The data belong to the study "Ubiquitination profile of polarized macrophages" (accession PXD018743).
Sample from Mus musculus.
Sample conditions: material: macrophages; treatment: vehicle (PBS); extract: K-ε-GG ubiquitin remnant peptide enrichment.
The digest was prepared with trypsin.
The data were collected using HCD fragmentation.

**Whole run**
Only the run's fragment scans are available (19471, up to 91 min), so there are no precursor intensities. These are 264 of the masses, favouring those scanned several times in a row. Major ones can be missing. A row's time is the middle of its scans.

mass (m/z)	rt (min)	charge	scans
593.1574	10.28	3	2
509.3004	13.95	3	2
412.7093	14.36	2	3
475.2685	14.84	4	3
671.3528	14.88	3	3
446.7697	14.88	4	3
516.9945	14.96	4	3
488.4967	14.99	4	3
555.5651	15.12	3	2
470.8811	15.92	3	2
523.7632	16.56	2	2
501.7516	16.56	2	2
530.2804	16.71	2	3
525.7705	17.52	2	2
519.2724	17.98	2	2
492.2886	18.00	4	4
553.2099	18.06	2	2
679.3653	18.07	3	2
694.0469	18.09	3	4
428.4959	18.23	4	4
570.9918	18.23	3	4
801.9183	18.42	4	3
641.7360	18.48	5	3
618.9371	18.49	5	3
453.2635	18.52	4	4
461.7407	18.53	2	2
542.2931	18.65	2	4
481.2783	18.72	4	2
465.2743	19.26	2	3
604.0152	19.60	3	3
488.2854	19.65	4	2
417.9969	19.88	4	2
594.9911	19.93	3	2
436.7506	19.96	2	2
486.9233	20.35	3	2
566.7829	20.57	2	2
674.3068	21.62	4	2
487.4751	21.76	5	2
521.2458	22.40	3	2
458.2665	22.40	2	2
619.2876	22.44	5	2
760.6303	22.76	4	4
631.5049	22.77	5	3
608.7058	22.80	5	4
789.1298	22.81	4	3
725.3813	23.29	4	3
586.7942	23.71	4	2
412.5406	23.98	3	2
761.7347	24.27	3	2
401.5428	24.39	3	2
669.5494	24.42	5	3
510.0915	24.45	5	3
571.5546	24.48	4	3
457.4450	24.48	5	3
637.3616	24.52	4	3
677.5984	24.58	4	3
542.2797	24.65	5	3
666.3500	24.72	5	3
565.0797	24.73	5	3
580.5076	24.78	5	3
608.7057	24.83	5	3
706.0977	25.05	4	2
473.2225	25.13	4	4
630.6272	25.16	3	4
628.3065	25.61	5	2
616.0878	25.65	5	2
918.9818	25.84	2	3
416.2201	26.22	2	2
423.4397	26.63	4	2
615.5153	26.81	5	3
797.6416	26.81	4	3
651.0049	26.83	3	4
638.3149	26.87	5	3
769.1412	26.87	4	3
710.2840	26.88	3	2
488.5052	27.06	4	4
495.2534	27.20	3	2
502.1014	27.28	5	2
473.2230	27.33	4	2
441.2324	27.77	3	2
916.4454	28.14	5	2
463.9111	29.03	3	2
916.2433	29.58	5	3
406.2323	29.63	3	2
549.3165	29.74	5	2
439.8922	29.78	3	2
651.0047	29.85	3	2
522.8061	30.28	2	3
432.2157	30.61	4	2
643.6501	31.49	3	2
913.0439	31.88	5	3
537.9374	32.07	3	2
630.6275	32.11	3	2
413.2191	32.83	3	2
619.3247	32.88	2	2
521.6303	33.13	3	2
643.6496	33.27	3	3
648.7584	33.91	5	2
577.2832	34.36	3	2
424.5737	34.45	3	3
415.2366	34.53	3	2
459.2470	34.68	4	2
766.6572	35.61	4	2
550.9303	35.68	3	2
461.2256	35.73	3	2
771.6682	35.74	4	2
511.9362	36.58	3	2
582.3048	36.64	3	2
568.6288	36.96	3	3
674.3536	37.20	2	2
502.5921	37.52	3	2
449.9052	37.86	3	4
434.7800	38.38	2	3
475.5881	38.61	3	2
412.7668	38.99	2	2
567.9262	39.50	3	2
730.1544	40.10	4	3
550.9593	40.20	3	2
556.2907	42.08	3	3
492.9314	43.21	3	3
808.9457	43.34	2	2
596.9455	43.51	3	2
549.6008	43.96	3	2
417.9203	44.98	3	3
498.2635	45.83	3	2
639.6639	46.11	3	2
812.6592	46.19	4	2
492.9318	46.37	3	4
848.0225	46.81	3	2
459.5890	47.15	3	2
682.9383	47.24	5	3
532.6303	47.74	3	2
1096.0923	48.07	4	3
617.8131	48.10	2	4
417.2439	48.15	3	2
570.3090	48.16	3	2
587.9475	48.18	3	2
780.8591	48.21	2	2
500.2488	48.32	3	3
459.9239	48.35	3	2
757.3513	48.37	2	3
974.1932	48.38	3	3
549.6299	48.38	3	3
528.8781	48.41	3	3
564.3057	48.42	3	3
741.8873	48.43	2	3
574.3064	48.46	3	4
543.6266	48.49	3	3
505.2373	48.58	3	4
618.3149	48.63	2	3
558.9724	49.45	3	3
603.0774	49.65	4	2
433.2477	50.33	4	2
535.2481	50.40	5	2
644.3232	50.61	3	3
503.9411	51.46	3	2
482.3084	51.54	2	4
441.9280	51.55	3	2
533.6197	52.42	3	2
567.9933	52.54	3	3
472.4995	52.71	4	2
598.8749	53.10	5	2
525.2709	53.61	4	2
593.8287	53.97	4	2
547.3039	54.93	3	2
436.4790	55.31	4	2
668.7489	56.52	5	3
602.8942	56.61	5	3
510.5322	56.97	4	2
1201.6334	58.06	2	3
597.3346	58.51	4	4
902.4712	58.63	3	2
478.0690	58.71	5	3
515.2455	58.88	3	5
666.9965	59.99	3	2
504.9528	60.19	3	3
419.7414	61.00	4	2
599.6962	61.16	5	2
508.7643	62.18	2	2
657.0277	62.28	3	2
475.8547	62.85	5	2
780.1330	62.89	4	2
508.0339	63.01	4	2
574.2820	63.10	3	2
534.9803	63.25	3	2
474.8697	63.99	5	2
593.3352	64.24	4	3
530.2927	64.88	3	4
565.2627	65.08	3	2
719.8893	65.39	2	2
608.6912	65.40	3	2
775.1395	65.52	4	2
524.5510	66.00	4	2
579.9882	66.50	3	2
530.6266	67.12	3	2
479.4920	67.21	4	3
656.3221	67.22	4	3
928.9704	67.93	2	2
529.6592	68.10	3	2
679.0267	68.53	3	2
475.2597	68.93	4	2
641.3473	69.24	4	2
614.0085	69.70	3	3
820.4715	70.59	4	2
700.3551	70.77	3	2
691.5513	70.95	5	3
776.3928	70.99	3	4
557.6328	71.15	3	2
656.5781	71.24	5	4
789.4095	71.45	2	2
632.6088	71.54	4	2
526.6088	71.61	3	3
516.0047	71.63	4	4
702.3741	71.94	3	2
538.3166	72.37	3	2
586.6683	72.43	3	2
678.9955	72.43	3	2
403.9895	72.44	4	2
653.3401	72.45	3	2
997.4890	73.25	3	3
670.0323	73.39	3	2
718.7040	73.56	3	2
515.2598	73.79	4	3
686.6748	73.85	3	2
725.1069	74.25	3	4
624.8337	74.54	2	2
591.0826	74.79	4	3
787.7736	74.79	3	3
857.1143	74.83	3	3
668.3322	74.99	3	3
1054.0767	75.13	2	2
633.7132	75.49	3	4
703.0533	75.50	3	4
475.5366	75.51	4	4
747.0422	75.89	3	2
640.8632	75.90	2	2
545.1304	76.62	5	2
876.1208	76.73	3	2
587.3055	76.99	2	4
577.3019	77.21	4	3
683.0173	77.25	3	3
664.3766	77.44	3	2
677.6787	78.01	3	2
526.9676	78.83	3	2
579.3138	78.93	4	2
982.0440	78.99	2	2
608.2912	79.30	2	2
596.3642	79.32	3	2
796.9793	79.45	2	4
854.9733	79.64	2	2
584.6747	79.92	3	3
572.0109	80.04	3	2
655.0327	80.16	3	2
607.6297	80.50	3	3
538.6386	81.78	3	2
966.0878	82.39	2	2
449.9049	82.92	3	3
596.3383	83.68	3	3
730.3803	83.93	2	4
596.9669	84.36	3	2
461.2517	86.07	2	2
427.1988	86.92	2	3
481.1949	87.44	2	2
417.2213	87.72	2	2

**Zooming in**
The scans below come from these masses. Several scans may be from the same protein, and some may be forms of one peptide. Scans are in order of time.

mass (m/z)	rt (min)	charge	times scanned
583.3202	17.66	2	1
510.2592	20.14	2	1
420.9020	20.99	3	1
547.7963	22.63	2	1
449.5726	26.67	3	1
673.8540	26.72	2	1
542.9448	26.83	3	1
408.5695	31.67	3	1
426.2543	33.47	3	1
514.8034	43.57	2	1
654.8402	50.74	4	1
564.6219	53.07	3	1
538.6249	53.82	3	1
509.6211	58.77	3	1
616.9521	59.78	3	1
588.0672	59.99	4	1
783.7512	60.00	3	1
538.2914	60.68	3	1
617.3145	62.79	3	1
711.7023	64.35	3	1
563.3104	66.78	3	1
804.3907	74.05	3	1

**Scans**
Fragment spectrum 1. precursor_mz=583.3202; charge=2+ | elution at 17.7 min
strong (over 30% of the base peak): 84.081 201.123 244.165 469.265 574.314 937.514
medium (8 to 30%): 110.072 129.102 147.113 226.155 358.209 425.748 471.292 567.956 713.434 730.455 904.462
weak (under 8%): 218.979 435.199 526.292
Peptide matches:
* EVSHK(gg)LNPK: near certain, 99%
Protein: Mitochondrial outer membrane protein SLC25A46 (Slc25a46, Q9CQS4)
Labelled peaks:
K-17 immonium 84.08
H immonium 110.07
y1-18 129.10
y1 147.11
a2 201.12
y2-18 226.16
y2 244.17
y3 358.21
y6^2 425.75
b4-18 435.20
y7^2 469.27
y4 471.29
precursor-18^2 574.31
y5 713.43
b7-18 904.46
y7 937.51

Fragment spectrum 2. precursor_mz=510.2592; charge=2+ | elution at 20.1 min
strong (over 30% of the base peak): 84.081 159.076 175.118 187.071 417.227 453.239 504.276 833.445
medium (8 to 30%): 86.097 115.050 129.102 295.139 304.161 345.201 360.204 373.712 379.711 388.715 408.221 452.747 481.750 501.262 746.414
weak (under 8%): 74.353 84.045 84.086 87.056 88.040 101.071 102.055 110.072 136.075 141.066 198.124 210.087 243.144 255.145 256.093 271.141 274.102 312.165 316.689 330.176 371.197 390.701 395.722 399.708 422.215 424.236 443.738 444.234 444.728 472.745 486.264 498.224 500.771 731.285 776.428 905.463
Peptide matches:
* DASK(gg)SLER: near certain, 99%
Protein: COMM domain-containing protein 3 (Commd3, Q63829)
Labelled peaks:
E-18 immonium 84.05
L/I immonium 86.10
a1 88.04
E immonium 102.06
a2 159.08
y1 175.12
b2 187.07
b3-18 256.09
b3 274.10
y2 304.16
SK(gg)-18 internal 312.17
SK(gg) internal 330.18
y5^2 373.71
y6-18^2 408.22
y6^2 417.23
y7-18^2 443.74
y7-17^2 444.23
y7^2 452.75
y4-18 486.26
b4-18 498.22
y4 504.28
y5 746.41
y6 833.45

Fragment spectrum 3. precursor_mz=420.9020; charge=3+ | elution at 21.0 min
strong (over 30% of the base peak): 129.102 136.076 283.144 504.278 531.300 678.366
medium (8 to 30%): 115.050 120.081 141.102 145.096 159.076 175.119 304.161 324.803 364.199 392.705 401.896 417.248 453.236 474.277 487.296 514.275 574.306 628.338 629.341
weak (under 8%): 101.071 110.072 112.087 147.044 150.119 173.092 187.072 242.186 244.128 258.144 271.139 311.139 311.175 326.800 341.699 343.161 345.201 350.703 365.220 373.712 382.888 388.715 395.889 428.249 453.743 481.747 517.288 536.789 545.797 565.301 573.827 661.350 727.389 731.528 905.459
Against scan 2, the neutral mass is about 241.18 Da heavier. Shared peaks include that scan's y1, y2, y4 and y5^2. Moved by the same mass: that scan's b2 to 428.25 (b4 here).
Peptide matches:
* LKDASK(gg)SLER: near certain, 99%
Protein: COMM domain-containing protein 3 (Commd3, Q63829)
Labelled peaks:
R-17 immonium 112.09
y1 175.12
b2 242.19
y4-17^2 244.13
b5^2 258.14
y2 304.16
y5^2 373.71
y3 417.25
b4 428.25
y4 504.28
y9-18^2 565.30
y9^2 574.31

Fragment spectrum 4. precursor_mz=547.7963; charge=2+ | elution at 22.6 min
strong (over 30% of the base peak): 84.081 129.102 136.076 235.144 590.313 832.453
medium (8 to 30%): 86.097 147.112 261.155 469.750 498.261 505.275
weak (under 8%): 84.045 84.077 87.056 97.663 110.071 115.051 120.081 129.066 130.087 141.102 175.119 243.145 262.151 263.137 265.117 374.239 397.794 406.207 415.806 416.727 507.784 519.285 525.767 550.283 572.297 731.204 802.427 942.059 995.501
Peptide matches:
* VYK(gg)SELNK: near certain, 99%
Protein: Mitofusin-1 (Mfn1, Q811U4)
Labelled peaks:
E-18 immonium 84.05
K-17 immonium 84.08
L/I immonium 86.10
N immonium 87.06
y1-18 129.10
y1-17 130.09
Y immonium 136.08
y1 147.11
a2 235.14
y2-18 243.15
y2 261.16
b2 263.14
y3 374.24
YK(gg) internal 406.21
y6^2 416.73
y7^2 498.26
b3 505.28
y5-18 572.30
y5 590.31
y6 832.45
y7 995.50

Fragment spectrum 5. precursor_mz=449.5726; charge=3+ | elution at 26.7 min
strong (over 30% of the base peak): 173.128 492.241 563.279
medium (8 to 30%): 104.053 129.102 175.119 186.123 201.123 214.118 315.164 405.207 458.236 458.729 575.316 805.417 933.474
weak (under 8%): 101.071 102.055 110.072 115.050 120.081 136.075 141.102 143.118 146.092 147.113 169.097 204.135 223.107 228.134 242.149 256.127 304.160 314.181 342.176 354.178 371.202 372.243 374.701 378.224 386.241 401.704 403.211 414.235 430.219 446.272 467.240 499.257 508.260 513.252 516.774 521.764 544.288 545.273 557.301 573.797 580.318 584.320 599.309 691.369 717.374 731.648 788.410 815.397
Peptide matches:
* SLNVQK(gg)ASTER: near certain, 99%
Protein: Beta-sarcoglycan (Sgcb, P82349)
Labelled peaks:
Q immonium 101.07
E immonium 102.06
a2 173.13
y1 175.12
NV-28 internal 186.12
b2 201.12
NV internal 214.12
LN internal 228.13
y2 304.16
K(gg)A internal 314.18
b3 315.16
NVQ internal 342.18
QK(gg) internal 371.20
a4 386.24
y6^2 403.21
y3 405.21
b4 414.24
y7-18^2 458.24
y7-17^2 458.73
y7^2 467.24
y4 492.24
y8-17^2 508.26
y8^2 516.77
y5-18 545.27
y5 563.28
y9^2 573.80
y6 805.42
y7 933.47

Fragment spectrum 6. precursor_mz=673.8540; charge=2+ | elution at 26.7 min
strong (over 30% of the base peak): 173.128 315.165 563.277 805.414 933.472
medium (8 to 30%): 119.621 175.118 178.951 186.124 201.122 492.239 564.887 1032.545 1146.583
The same neutral mass as scan 5, in a different charge state and at about the same time. The peaks in common include that scan's b2, b3, y1, y4, y5, y6 and y7.
Peptide matches:
* SLNVQK(gg)ASTER: near certain, 99%
Protein: Beta-sarcoglycan (Sgcb, P82349)
Labelled peaks:
a2 173.13
y1 175.12
b2 201.12
b3 315.17
y4 492.24
y5 563.28
y6 805.41
y7 933.47
y8 1032.55
y9 1146.58

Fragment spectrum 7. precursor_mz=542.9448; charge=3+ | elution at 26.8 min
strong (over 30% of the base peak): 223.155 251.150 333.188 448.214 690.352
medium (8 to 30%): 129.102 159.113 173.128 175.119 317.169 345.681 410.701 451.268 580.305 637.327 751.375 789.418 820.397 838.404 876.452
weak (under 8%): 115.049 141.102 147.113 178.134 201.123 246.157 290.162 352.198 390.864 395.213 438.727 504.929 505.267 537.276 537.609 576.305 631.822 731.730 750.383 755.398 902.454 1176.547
Peptide matches:
* HLTVEGNSVK(gg)DSAR: near certain, 99%
Protein: WD repeat-containing protein 11 (Wdr11, Q8K1X1)
Labelled peaks:
TV-28 internal 173.13
y1 175.12
TV internal 201.12
a2 223.16
y2 246.16
b2 251.15
y3 333.19
y5^2 345.68
b3 352.20
y6^2 395.21
b8-18^2 410.70
y7^2 438.73
y4 448.21
b4 451.27
precursor-17^3 537.28
precursor-17^3 M+1 537.61
b5 580.31
b6 637.33
y5 690.35
b7 751.38
y6 789.42
b8-18 820.40
b8 838.40
y7 876.45
y10 1176.55

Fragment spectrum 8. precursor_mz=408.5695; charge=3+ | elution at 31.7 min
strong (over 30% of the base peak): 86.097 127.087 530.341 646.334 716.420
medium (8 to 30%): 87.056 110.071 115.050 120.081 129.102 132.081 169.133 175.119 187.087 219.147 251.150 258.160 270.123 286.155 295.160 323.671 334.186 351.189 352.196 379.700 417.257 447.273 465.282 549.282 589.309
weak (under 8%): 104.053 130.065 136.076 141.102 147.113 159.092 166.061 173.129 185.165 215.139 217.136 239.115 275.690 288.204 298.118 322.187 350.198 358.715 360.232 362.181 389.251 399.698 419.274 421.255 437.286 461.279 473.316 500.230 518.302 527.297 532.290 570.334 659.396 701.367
Peptide matches:
* LHTLIPC(cam)K(gg)K: near certain, 98%
Protein: Mitofusin-1 (Mfn1, Q811U4)
Labelled peaks:
L/I immonium 86.10
H immonium 110.07
y1-18 129.10
y1 147.11
b2 251.15
y4^2 323.67
b3-18 334.19
b3 352.20
y2 389.25
a4 437.29
b4-18 447.27
b4 465.28
PC(cam)K(gg) internal 500.23
y3 549.28
y4 646.33

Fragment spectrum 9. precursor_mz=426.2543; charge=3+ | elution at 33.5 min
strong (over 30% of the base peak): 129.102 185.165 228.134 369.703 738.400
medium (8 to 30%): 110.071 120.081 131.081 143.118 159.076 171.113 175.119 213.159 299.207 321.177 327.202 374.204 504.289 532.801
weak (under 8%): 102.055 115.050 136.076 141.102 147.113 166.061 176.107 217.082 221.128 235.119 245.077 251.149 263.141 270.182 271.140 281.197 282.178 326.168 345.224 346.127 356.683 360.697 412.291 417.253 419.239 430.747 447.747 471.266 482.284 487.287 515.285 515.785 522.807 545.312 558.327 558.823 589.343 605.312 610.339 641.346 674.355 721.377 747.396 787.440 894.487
Peptide matches:
* VIGLGVPHSK(gg)R: near certain, 99%
Protein: Mitochondrial outer membrane protein SLC25A46 (Slc25a46, Q9CQS4)
Labelled peaks:
H immonium 110.07
IG-28 internal 143.12
IG internal 171.11
y1 175.12
a2 185.17
b2 213.16
GLG internal 228.13
PH internal 235.12
b3 270.18
y4^2 321.18
GLGV internal 327.20
y5-18^2 360.70
y5^2 369.70
y2 417.25
y6^2 419.24
y7^2 447.75
y3 504.29
y9^2 532.80
y10^2 589.34
y4 641.35
y5-17 721.38
y5 738.40
y7 894.49

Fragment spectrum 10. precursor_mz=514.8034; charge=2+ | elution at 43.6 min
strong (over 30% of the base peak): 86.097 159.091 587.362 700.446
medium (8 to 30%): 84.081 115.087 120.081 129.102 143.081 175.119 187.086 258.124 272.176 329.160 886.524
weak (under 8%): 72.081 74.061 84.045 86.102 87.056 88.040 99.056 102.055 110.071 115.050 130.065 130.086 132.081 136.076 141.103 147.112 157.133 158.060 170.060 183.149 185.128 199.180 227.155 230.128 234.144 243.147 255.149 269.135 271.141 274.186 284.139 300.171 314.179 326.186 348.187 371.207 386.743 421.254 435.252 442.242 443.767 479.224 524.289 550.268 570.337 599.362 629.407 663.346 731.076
Peptide matches:
* AAWLAK(gg)VR: near certain, 98%
Protein: WD repeat-containing protein 11 (Wdr11, Q8K1X1)
Labelled peaks:
V immonium 72.08
L/I immonium 86.10
a2 115.09
b2 143.08
LA-28 internal 157.13
W immonium 159.09
y1 175.12
LA internal 185.13
AW-28 internal 230.13
AW internal 258.12
WL-28 internal 272.18
y2 274.19
WL internal 300.17
AK(gg) internal 314.18
b3 329.16
AWL internal 371.21
y6-17^2 435.25
b4 442.24
y6^2 443.77
y4-17 570.34
y4 587.36
y5 700.45
y6 886.52

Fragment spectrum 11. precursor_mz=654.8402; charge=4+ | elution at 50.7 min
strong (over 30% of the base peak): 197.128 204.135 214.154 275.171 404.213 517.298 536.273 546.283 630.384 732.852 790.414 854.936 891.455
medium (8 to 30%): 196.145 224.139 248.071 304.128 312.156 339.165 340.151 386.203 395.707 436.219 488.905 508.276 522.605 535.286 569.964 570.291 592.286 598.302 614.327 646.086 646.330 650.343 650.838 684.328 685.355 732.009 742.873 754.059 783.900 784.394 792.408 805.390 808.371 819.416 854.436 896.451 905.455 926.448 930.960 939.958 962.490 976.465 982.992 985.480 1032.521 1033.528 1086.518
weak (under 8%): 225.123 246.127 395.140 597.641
Peptide matches:
* QIDPVVLK(gg)HC(cam)HAAAATC(cam)ILEAGK: near certain, 99%
Protein: COMM domain-containing protein 3 (Commd3, Q63829)
Labelled peaks:
PV internal 197.13
y2 204.14
a2 214.15
b2-18 224.14
b2-17 225.12
y3 275.17
DPV internal 312.16
b3-18 339.17
b3-17 340.15
y4-18 386.20
y7^2 395.71
y4 404.21
b4-18 436.22
y5 517.30
b5-18 535.29
b5-17 536.27
y6 630.38
precursor-18^4 650.34
y20^3 754.06
b13-17^2 783.90
y7 790.41
b13^2 792.41
y15^2 805.39
b14-17^2 819.42
b15-18^2 854.44
b15-17^2 854.94
y8 891.46
b16-17^2 905.46
y16^2 926.45
y9 962.49
y17^2 982.99
b17-17^2 985.48
y18^2 1032.52
y10 1033.53

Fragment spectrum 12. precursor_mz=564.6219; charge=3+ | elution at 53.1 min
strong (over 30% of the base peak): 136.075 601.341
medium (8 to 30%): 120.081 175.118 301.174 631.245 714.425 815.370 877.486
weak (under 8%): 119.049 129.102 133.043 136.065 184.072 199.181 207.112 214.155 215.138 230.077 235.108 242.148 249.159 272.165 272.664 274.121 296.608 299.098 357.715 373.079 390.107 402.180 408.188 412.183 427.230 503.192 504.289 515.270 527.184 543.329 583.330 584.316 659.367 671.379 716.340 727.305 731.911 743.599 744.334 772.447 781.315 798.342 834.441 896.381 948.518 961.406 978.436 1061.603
Peptide matches:
* NDC(cam)LQLAYLPSK(gg)R: near certain, 99%
Protein: WD repeat-containing protein 11 (Wdr11, Q8K1X1)
Labelled peaks:
C(cam) immonium 133.04
Y immonium 136.08
y1 175.12
AY-28 internal 207.11
LQ-28 internal 214.16
b2 230.08
AY internal 235.11
LQ internal 242.15
C(cam)L internal 274.12
y4^2 301.17
y5^2 357.72
b3-17 373.08
b3 390.11
C(cam)LQ internal 402.18
PSK(gg) internal 427.23
b4 503.19
y3 504.29
y4-18 583.33
y4-17 584.32
y4 601.34
b5 631.25
y5 714.43
a6 716.34
b6-17 727.31
b6 744.33
b7-17 798.34
b7 815.37
y6 877.49
y7 948.52
b8-17 961.41
b8 978.44
y8 1061.60

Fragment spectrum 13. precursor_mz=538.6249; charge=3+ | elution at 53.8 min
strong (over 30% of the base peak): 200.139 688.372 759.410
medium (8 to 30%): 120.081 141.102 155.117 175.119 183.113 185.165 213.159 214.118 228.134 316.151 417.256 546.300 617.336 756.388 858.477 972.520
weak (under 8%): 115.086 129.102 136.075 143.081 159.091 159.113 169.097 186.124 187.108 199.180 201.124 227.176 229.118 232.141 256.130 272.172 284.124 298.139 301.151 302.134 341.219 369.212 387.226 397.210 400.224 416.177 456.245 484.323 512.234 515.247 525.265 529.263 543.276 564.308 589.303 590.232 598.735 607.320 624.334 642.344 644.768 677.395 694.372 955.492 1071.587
Peptide matches:
* NILDSVNVAAAEK(gg)R: near certain, 99%
Protein: Mitofusin-1 (Mfn1, Q811U4)
Labelled peaks:
AA-28 internal 115.09
AA internal 143.08
SV-28 internal 159.11
SV-18 internal 169.10
y1 175.12
VN-28 internal 186.12
SV internal 187.11
IL-28 internal 199.18
a2 200.14
LD-28 internal 201.12
VN internal 214.12
IL internal 227.18
b2 228.13
LD internal 229.12
DSV-18 internal 284.12
LDS-18 internal 298.14
SVN internal 301.15
DSV internal 302.13
LDS internal 316.15
b3 341.22
DSVN internal 416.18
y2 417.26
b4 456.25
b5-18 525.27
b5 543.28
y3 546.30
y4 617.34
b6-18 624.33
b6 642.34
y5 688.37
b7 756.39
y6 759.41
y7 858.48
y8-17 955.49
y8 972.52
y9 1071.59

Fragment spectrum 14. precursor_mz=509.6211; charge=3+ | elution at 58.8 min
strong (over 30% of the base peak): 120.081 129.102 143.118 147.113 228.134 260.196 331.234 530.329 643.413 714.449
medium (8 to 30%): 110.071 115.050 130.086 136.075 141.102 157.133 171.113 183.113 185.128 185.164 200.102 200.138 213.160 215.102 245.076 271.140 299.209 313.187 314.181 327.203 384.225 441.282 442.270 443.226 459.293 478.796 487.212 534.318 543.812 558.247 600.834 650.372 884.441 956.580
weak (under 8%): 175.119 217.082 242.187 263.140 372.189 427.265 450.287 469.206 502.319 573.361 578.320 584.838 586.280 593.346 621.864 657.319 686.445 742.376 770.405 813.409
Peptide matches:
* GGLVDEK(gg)ALAQALK: near certain, 99%
Protein: C-terminal-binding protein 1 (Ctbp1, O88712) (or a close relative)
Labelled peaks:
b2 115.05
y1-18 129.10
y1-17 130.09
GL-28 internal 143.12
y1 147.11
AL-28 internal 157.13
GL internal 171.11
AL internal 185.13
LV-28 internal 185.16
AQ internal 200.10
a3 200.14
LV internal 213.16
VD internal 215.10
DE-28 internal 217.08
b3 228.13
y2-18 242.19
DE internal 245.08
y2 260.20
AQA internal 271.14
a4 299.21
LAQ internal 313.19
K(gg)A internal 314.18
b4 327.20
y3 331.23
EK(gg) internal 372.19
ALAQ internal 384.23
K(gg)AL internal 427.27
y4-18 441.28
y4-17 442.27
EK(gg)A internal 443.23
y4 459.29
DEK(gg)-18 internal 469.21
y8^2 478.80
DEK(gg) internal 487.21
y5 530.33
y9-18^2 534.32
DEK(gg)A internal 558.25
VDEK(gg) internal 586.28
y10^2 600.83
y6 643.41
y11^2 650.37
y7 714.45
b7 813.41
b8 884.44
y8 956.58

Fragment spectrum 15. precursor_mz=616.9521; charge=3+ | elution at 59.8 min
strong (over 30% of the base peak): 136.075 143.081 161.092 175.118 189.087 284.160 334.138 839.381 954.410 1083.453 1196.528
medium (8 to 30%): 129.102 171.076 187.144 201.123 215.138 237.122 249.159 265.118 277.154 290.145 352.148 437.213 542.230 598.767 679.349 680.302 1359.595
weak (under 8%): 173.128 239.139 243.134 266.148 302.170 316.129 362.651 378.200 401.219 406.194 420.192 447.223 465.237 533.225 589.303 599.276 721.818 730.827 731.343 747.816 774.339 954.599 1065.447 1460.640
Peptide matches:
* STLSTYLEDC(cam)K(gg)FDR: near certain, 99%
Protein: COMM domain-containing protein 3 (Commd3, Q63829)
Labelled peaks:
Y immonium 136.08
a2 161.09
b2-18 171.08
LS-28 internal 173.13
y1 175.12
TL-28 internal 187.14
b2 189.09
LS internal 201.12
TL internal 215.14
TY-28 internal 237.12
LE internal 243.13
YL-28 internal 249.16
TY internal 265.12
YL internal 277.15
b3-18 284.16
y2 290.15
b3 302.17
STY-18 internal 334.14
STY internal 352.15
TYL internal 378.20
YLE internal 406.19
y5^2 420.19
y3 437.21
y7-18^2 533.23
y7^2 542.23
y8^2 598.77
y4 679.35
y9^2 680.30
y10-18^2 721.82
y10^2 730.83
y11^2 774.34
y5 839.38
y6 954.41
y7-18 1065.45
y7 1083.45
y8 1196.53
y9 1359.60
y10 1460.64

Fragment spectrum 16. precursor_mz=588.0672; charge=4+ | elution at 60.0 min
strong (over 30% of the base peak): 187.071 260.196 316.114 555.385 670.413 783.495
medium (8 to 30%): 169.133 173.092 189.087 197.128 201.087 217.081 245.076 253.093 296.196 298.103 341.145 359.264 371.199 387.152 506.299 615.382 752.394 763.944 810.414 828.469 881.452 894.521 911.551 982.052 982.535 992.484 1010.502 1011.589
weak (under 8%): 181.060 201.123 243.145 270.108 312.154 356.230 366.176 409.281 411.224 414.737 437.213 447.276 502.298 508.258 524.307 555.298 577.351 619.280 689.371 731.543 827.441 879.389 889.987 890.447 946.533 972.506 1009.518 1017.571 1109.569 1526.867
Peptide matches:
* ADEAALDHPYLK(gg)QIDPVVLK: near certain, 99%
Protein: COMM domain-containing protein 3 (Commd3, Q63829)
Labelled peaks:
PV-28 internal 169.13
EA-28 internal 173.09
b2 187.07
PV internal 197.13
EA internal 201.09
DE-28 internal 217.08
DE internal 245.08
DH internal 253.09
y2 260.20
PVV internal 296.20
b3-18 298.10
DPV internal 312.15
b3 316.11
LK(gg) internal 356.23
y3 359.26
LDH internal 366.18
b4 387.15
PVVL internal 409.28
DPVV internal 411.22
ALDH internal 437.21
y8-18^2 447.28
y5 555.39
y9^2 577.35
y6 670.41
y12^2 763.94
y7 783.50
y14^2 889.99
y8-17 894.52
y8 911.55
y15^2 946.53
y16^2 982.05
y17^2 1017.57

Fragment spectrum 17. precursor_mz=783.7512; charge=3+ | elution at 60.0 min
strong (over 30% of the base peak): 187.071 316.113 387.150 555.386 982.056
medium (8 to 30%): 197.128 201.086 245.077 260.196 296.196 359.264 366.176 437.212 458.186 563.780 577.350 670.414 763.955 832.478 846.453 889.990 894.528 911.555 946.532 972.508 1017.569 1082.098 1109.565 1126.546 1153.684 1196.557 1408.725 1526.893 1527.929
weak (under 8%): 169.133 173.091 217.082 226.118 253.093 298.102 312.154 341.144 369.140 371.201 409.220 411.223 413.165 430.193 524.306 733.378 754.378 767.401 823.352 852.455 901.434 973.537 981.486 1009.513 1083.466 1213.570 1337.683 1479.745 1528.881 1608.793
The same neutral mass as scan 16, at another charge and at about the same time. Shared peaks include scan 16's y6, y8, y9^2, y12^2, y14^2, y15^2, y16^2 and y17^2.
Peptide matches:
* ADEAALDHPYLK(gg)QIDPVVLK: near certain, 99%
Protein: COMM domain-containing protein 3 (Commd3, Q63829)
Labelled peaks:
PV-28 internal 169.13
EA-28 internal 173.09
b2 187.07
PV internal 197.13
EA internal 201.09
DE-28 internal 217.08
DE internal 245.08
DH internal 253.09
y2 260.20
PVV internal 296.20
b3-18 298.10
DPV internal 312.15
b3 316.11
y3 359.26
LDH internal 366.18
b4-18 369.14
K(gg)Q internal 371.20
b4 387.15
DPVV internal 411.22
a5 430.19
ALDH internal 437.21
b5 458.19
y5 555.39
y9^2 577.35
y6 670.41
y12^2 763.96
b8 823.35
y13^2 832.48
y14^2 889.99
y8-17 894.53
y8 911.56
y15^2 946.53
y16-17^2 973.54
y16^2 982.06
y17^2 1017.57
y18^2 1082.10
b10 1083.47
y9 1153.68
b11 1196.56
y12 1526.89

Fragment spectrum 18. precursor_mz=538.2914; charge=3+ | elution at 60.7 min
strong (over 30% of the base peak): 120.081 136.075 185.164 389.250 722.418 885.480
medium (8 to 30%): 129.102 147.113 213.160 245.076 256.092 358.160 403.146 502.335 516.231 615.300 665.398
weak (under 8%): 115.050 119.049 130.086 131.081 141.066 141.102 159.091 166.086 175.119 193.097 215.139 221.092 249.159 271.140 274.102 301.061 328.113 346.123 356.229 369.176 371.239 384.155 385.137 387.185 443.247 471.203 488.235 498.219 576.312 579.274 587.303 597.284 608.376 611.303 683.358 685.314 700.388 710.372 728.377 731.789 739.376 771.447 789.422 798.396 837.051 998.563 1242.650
Peptide matches:
* VLGTDELYGYLK(gg)K: near certain, 99%
Protein: Casein kinase II subunit alpha' (Csnk2a2, O54833)
Labelled peaks:
y1-18 129.10
y1-17 130.09
Y immonium 136.08
y1 147.11
a2 185.16
YG-28 internal 193.10
b2 213.16
YG internal 221.09
DE internal 245.08
GTD-18 internal 256.09
GTD internal 274.10
TDE-18 internal 328.11
TDE internal 346.12
LK(gg) internal 356.23
DEL internal 358.16
y2-18 371.24
YGY internal 384.16
LGTD internal 387.19
y2 389.25
GTDE internal 403.15
y6^2 443.25
y3 502.34
GYLK(gg) internal 576.31
a6 587.30
b6-18 597.28
b6 615.30
y4 665.40
a7 700.39
b7-18 710.37
y5 722.42
b7 728.38
y6 885.48
y7 998.56

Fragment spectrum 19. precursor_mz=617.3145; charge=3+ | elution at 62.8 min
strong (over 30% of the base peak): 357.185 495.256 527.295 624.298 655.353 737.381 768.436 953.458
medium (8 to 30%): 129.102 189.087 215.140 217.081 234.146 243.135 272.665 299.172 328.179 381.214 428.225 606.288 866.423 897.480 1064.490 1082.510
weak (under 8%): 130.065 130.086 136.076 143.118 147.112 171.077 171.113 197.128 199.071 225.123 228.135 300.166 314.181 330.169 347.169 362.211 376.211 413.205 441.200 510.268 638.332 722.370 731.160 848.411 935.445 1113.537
Peptide matches:
* NK(gg)AVQLESELENFSK: near certain, 99%
Protein: Mitofusin-1 (Mfn1, Q811U4)
Labelled peaks:
y1-18 129.10
y1-17 130.09
AV-28 internal 143.12
y1 147.11
AV internal 171.11
ES-28 internal 189.09
ES-18 internal 199.07
LE-28 internal 215.14
ES internal 217.08
LE-18 internal 225.12
VQ internal 228.14
y2 234.15
LE internal 243.14
AVQ internal 299.17
K(gg)A internal 314.18
b5^2 328.18
LES internal 330.17
b2 357.19
b6-17^2 376.21
y3 381.21
b3 428.23
y4 495.26
b4-17 510.27
b4 527.30
y5-18 606.29
y5 624.30
b5-17 638.33
b5 655.35
y6 737.38
b6 768.44
y7-18 848.41
y7 866.42
b7 897.48
y8-18 935.45
y8 953.46
y9-18 1064.49
y9 1082.51

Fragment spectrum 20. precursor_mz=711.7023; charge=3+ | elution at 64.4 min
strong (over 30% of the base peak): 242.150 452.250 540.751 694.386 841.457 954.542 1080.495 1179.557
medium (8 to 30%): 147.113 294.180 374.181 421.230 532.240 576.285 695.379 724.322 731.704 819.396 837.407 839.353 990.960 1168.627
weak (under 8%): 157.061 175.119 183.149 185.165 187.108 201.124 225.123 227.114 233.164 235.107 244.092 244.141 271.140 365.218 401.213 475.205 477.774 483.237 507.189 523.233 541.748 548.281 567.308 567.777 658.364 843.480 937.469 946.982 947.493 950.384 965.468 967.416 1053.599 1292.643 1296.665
Peptide matches:
* LQEEHSLQDVIFK(gg)SAFK: near certain, 99%
Protein: Endoplasmic reticulum-Golgi intermediate compartment protein 2 (Ergic2, Q9CR89)
Labelled peaks:
y1 147.11
SL internal 201.12
b2-17 225.12
b2 242.15
QD internal 244.09
y2 294.18
y3 365.22
K(gg)SA internal 401.21
y6^2 421.23
y4 452.25
y7^2 477.77
b8^2 483.24
b9-17^2 532.24
b9^2 540.75
FK(gg)SA internal 548.28
y5 694.39
b6 724.32
b7-18 819.40
b7 837.41
y6 841.46
y15-18^2 937.47
y7 954.54
b8 965.47
y8 1053.60
b9 1080.50
y9 1168.63
b10 1179.56
b11 1292.64

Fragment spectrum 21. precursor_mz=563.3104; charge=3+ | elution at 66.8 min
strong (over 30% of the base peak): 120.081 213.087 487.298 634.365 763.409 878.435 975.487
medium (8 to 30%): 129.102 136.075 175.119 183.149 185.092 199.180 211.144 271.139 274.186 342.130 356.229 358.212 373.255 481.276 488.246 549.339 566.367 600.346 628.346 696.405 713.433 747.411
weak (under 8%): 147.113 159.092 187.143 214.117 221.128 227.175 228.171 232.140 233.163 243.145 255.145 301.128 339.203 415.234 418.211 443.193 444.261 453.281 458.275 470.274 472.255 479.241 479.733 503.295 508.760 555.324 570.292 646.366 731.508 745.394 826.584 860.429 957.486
Peptide matches:
* LK(gg)PLFPDEFNVVR: near certain, 99%
Protein: Tumor necrosis factor alpha-induced protein 2 (Tnfaip2, Q61333)
Labelled peaks:
F immonium 120.08
y1 175.12
PL-28 internal 183.15
PD-28 internal 185.09
PL internal 211.14
PD internal 213.09
NV internal 214.12
y2 274.19
b2-17 339.20
PDE internal 342.13
b2 356.23
PLF internal 358.21
y3 373.26
b3 453.28
y4-17 470.27
y8-18^2 479.24
y8-17^2 479.73
y4 487.30
y8^2 488.25
b4-17 549.34
b4 566.37
PLFPD internal 570.29
K(gg)PLF internal 600.35
y5 634.37
b5-17 696.41
b5 713.43
y6-18 745.39
y6 763.41
y7-18 860.43
y7 878.44
y8-18 957.49
y8 975.49

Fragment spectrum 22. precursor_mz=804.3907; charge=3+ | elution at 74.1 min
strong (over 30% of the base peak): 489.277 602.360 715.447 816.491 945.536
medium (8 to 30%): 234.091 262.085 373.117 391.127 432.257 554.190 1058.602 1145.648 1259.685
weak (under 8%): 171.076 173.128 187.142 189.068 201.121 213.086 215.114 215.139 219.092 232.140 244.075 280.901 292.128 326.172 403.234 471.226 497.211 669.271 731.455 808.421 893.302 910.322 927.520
Peptide matches:
* C(cam)TEYQNNK(gg)NSLETLLGSIGR: near certain, 99%
Protein: COMM domain-containing protein 3 (Commd3, Q63829)
Labelled peaks:
SL-28 internal 173.13
TL-28 internal 187.14
SL internal 201.12
y2-17 215.11
TL internal 215.14
y2 232.14
a2 234.09
b2-18 244.08
b2 262.09
YQ internal 292.13
b3-18 373.12
b3 391.13
y4 432.26
y5 489.28
b4 554.19
y6 602.36
y7 715.45
y8 816.49
b7-17 893.30
b7 910.32
y9-18 927.52
y9 945.54
y11 1145.65
y12 1259.69

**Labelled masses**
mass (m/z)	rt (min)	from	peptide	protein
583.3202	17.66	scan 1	EVSHK(gg)LNPK	Slc25a46
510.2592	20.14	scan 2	DASK(gg)SLER	Commd3
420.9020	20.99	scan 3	LKDASK(gg)SLER	Commd3
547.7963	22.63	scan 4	VYK(gg)SELNK	Mfn1
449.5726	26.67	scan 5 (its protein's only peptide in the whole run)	SLNVQK(gg)ASTER	Sgcb (rests on one peptide)
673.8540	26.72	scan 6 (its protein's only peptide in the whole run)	SLNVQK(gg)ASTER	Sgcb (rests on one peptide)
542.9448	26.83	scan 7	HLTVEGNSVK(gg)DSAR	Wdr11
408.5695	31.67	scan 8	LHTLIPC(cam)K(gg)K	Mfn1
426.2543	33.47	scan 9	VIGLGVPHSK(gg)R	Slc25a46
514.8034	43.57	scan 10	AAWLAK(gg)VR	Wdr11
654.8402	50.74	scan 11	QIDPVVLK(gg)HC(cam)HAAAATC(cam)ILEAGK	Commd3
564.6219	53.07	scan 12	NDC(cam)LQLAYLPSK(gg)R	Wdr11
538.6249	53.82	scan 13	NILDSVNVAAAEK(gg)R	Mfn1
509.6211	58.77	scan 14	GGLVDEK(gg)ALAQALK	Ctbp1 (or a close relative)
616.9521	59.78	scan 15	STLSTYLEDC(cam)K(gg)FDR	Commd3
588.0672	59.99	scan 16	ADEAALDHPYLK(gg)QIDPVVLK	Commd3
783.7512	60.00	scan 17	ADEAALDHPYLK(gg)QIDPVVLK	Commd3
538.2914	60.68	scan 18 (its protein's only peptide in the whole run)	VLGTDELYGYLK(gg)K	Csnk2a2 (rests on one peptide)
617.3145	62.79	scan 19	NK(gg)AVQLESELENFSK	Mfn1
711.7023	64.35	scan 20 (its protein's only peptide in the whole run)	LQEEHSLQDVIFK(gg)SAFK	Ergic2 (rests on one peptide)
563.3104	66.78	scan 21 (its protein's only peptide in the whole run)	LK(gg)PLFPDEFNVVR	Tnfaip2 (rests on one peptide)
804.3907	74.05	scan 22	C(cam)TEYQNNK(gg)NSLETLLGSIGR	Commd3

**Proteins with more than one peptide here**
- Scans 1 and 9: 2 peptides of Mitochondrial outer membrane protein SLC25A46 (Slc25a46, Q9CQS4). These scans cover residues 189-197 and 247-257 of its 418 residues.
- Scans 2, 3, 11, 15, 16, 17 and 22: 6 peptides of COMM domain-containing protein 3 (Commd3, Q63829). These scans cover residues 41-75, 81-94, 101-120 and 182-191 of its 195 residues.
- Scans 4, 8, 13 and 19: 4 peptides of Mitofusin-1 (Mfn1, Q811U4). These scans cover residues 353-366, 440-447, 492-500 and 717-731 of its 741 residues.
- Scans 7, 10 and 12: 3 peptides of WD repeat-containing protein 11 (Wdr11, Q8K1X1). These scans cover residues 245-257, 689-702 and 1091-1098 of its 1223 residues.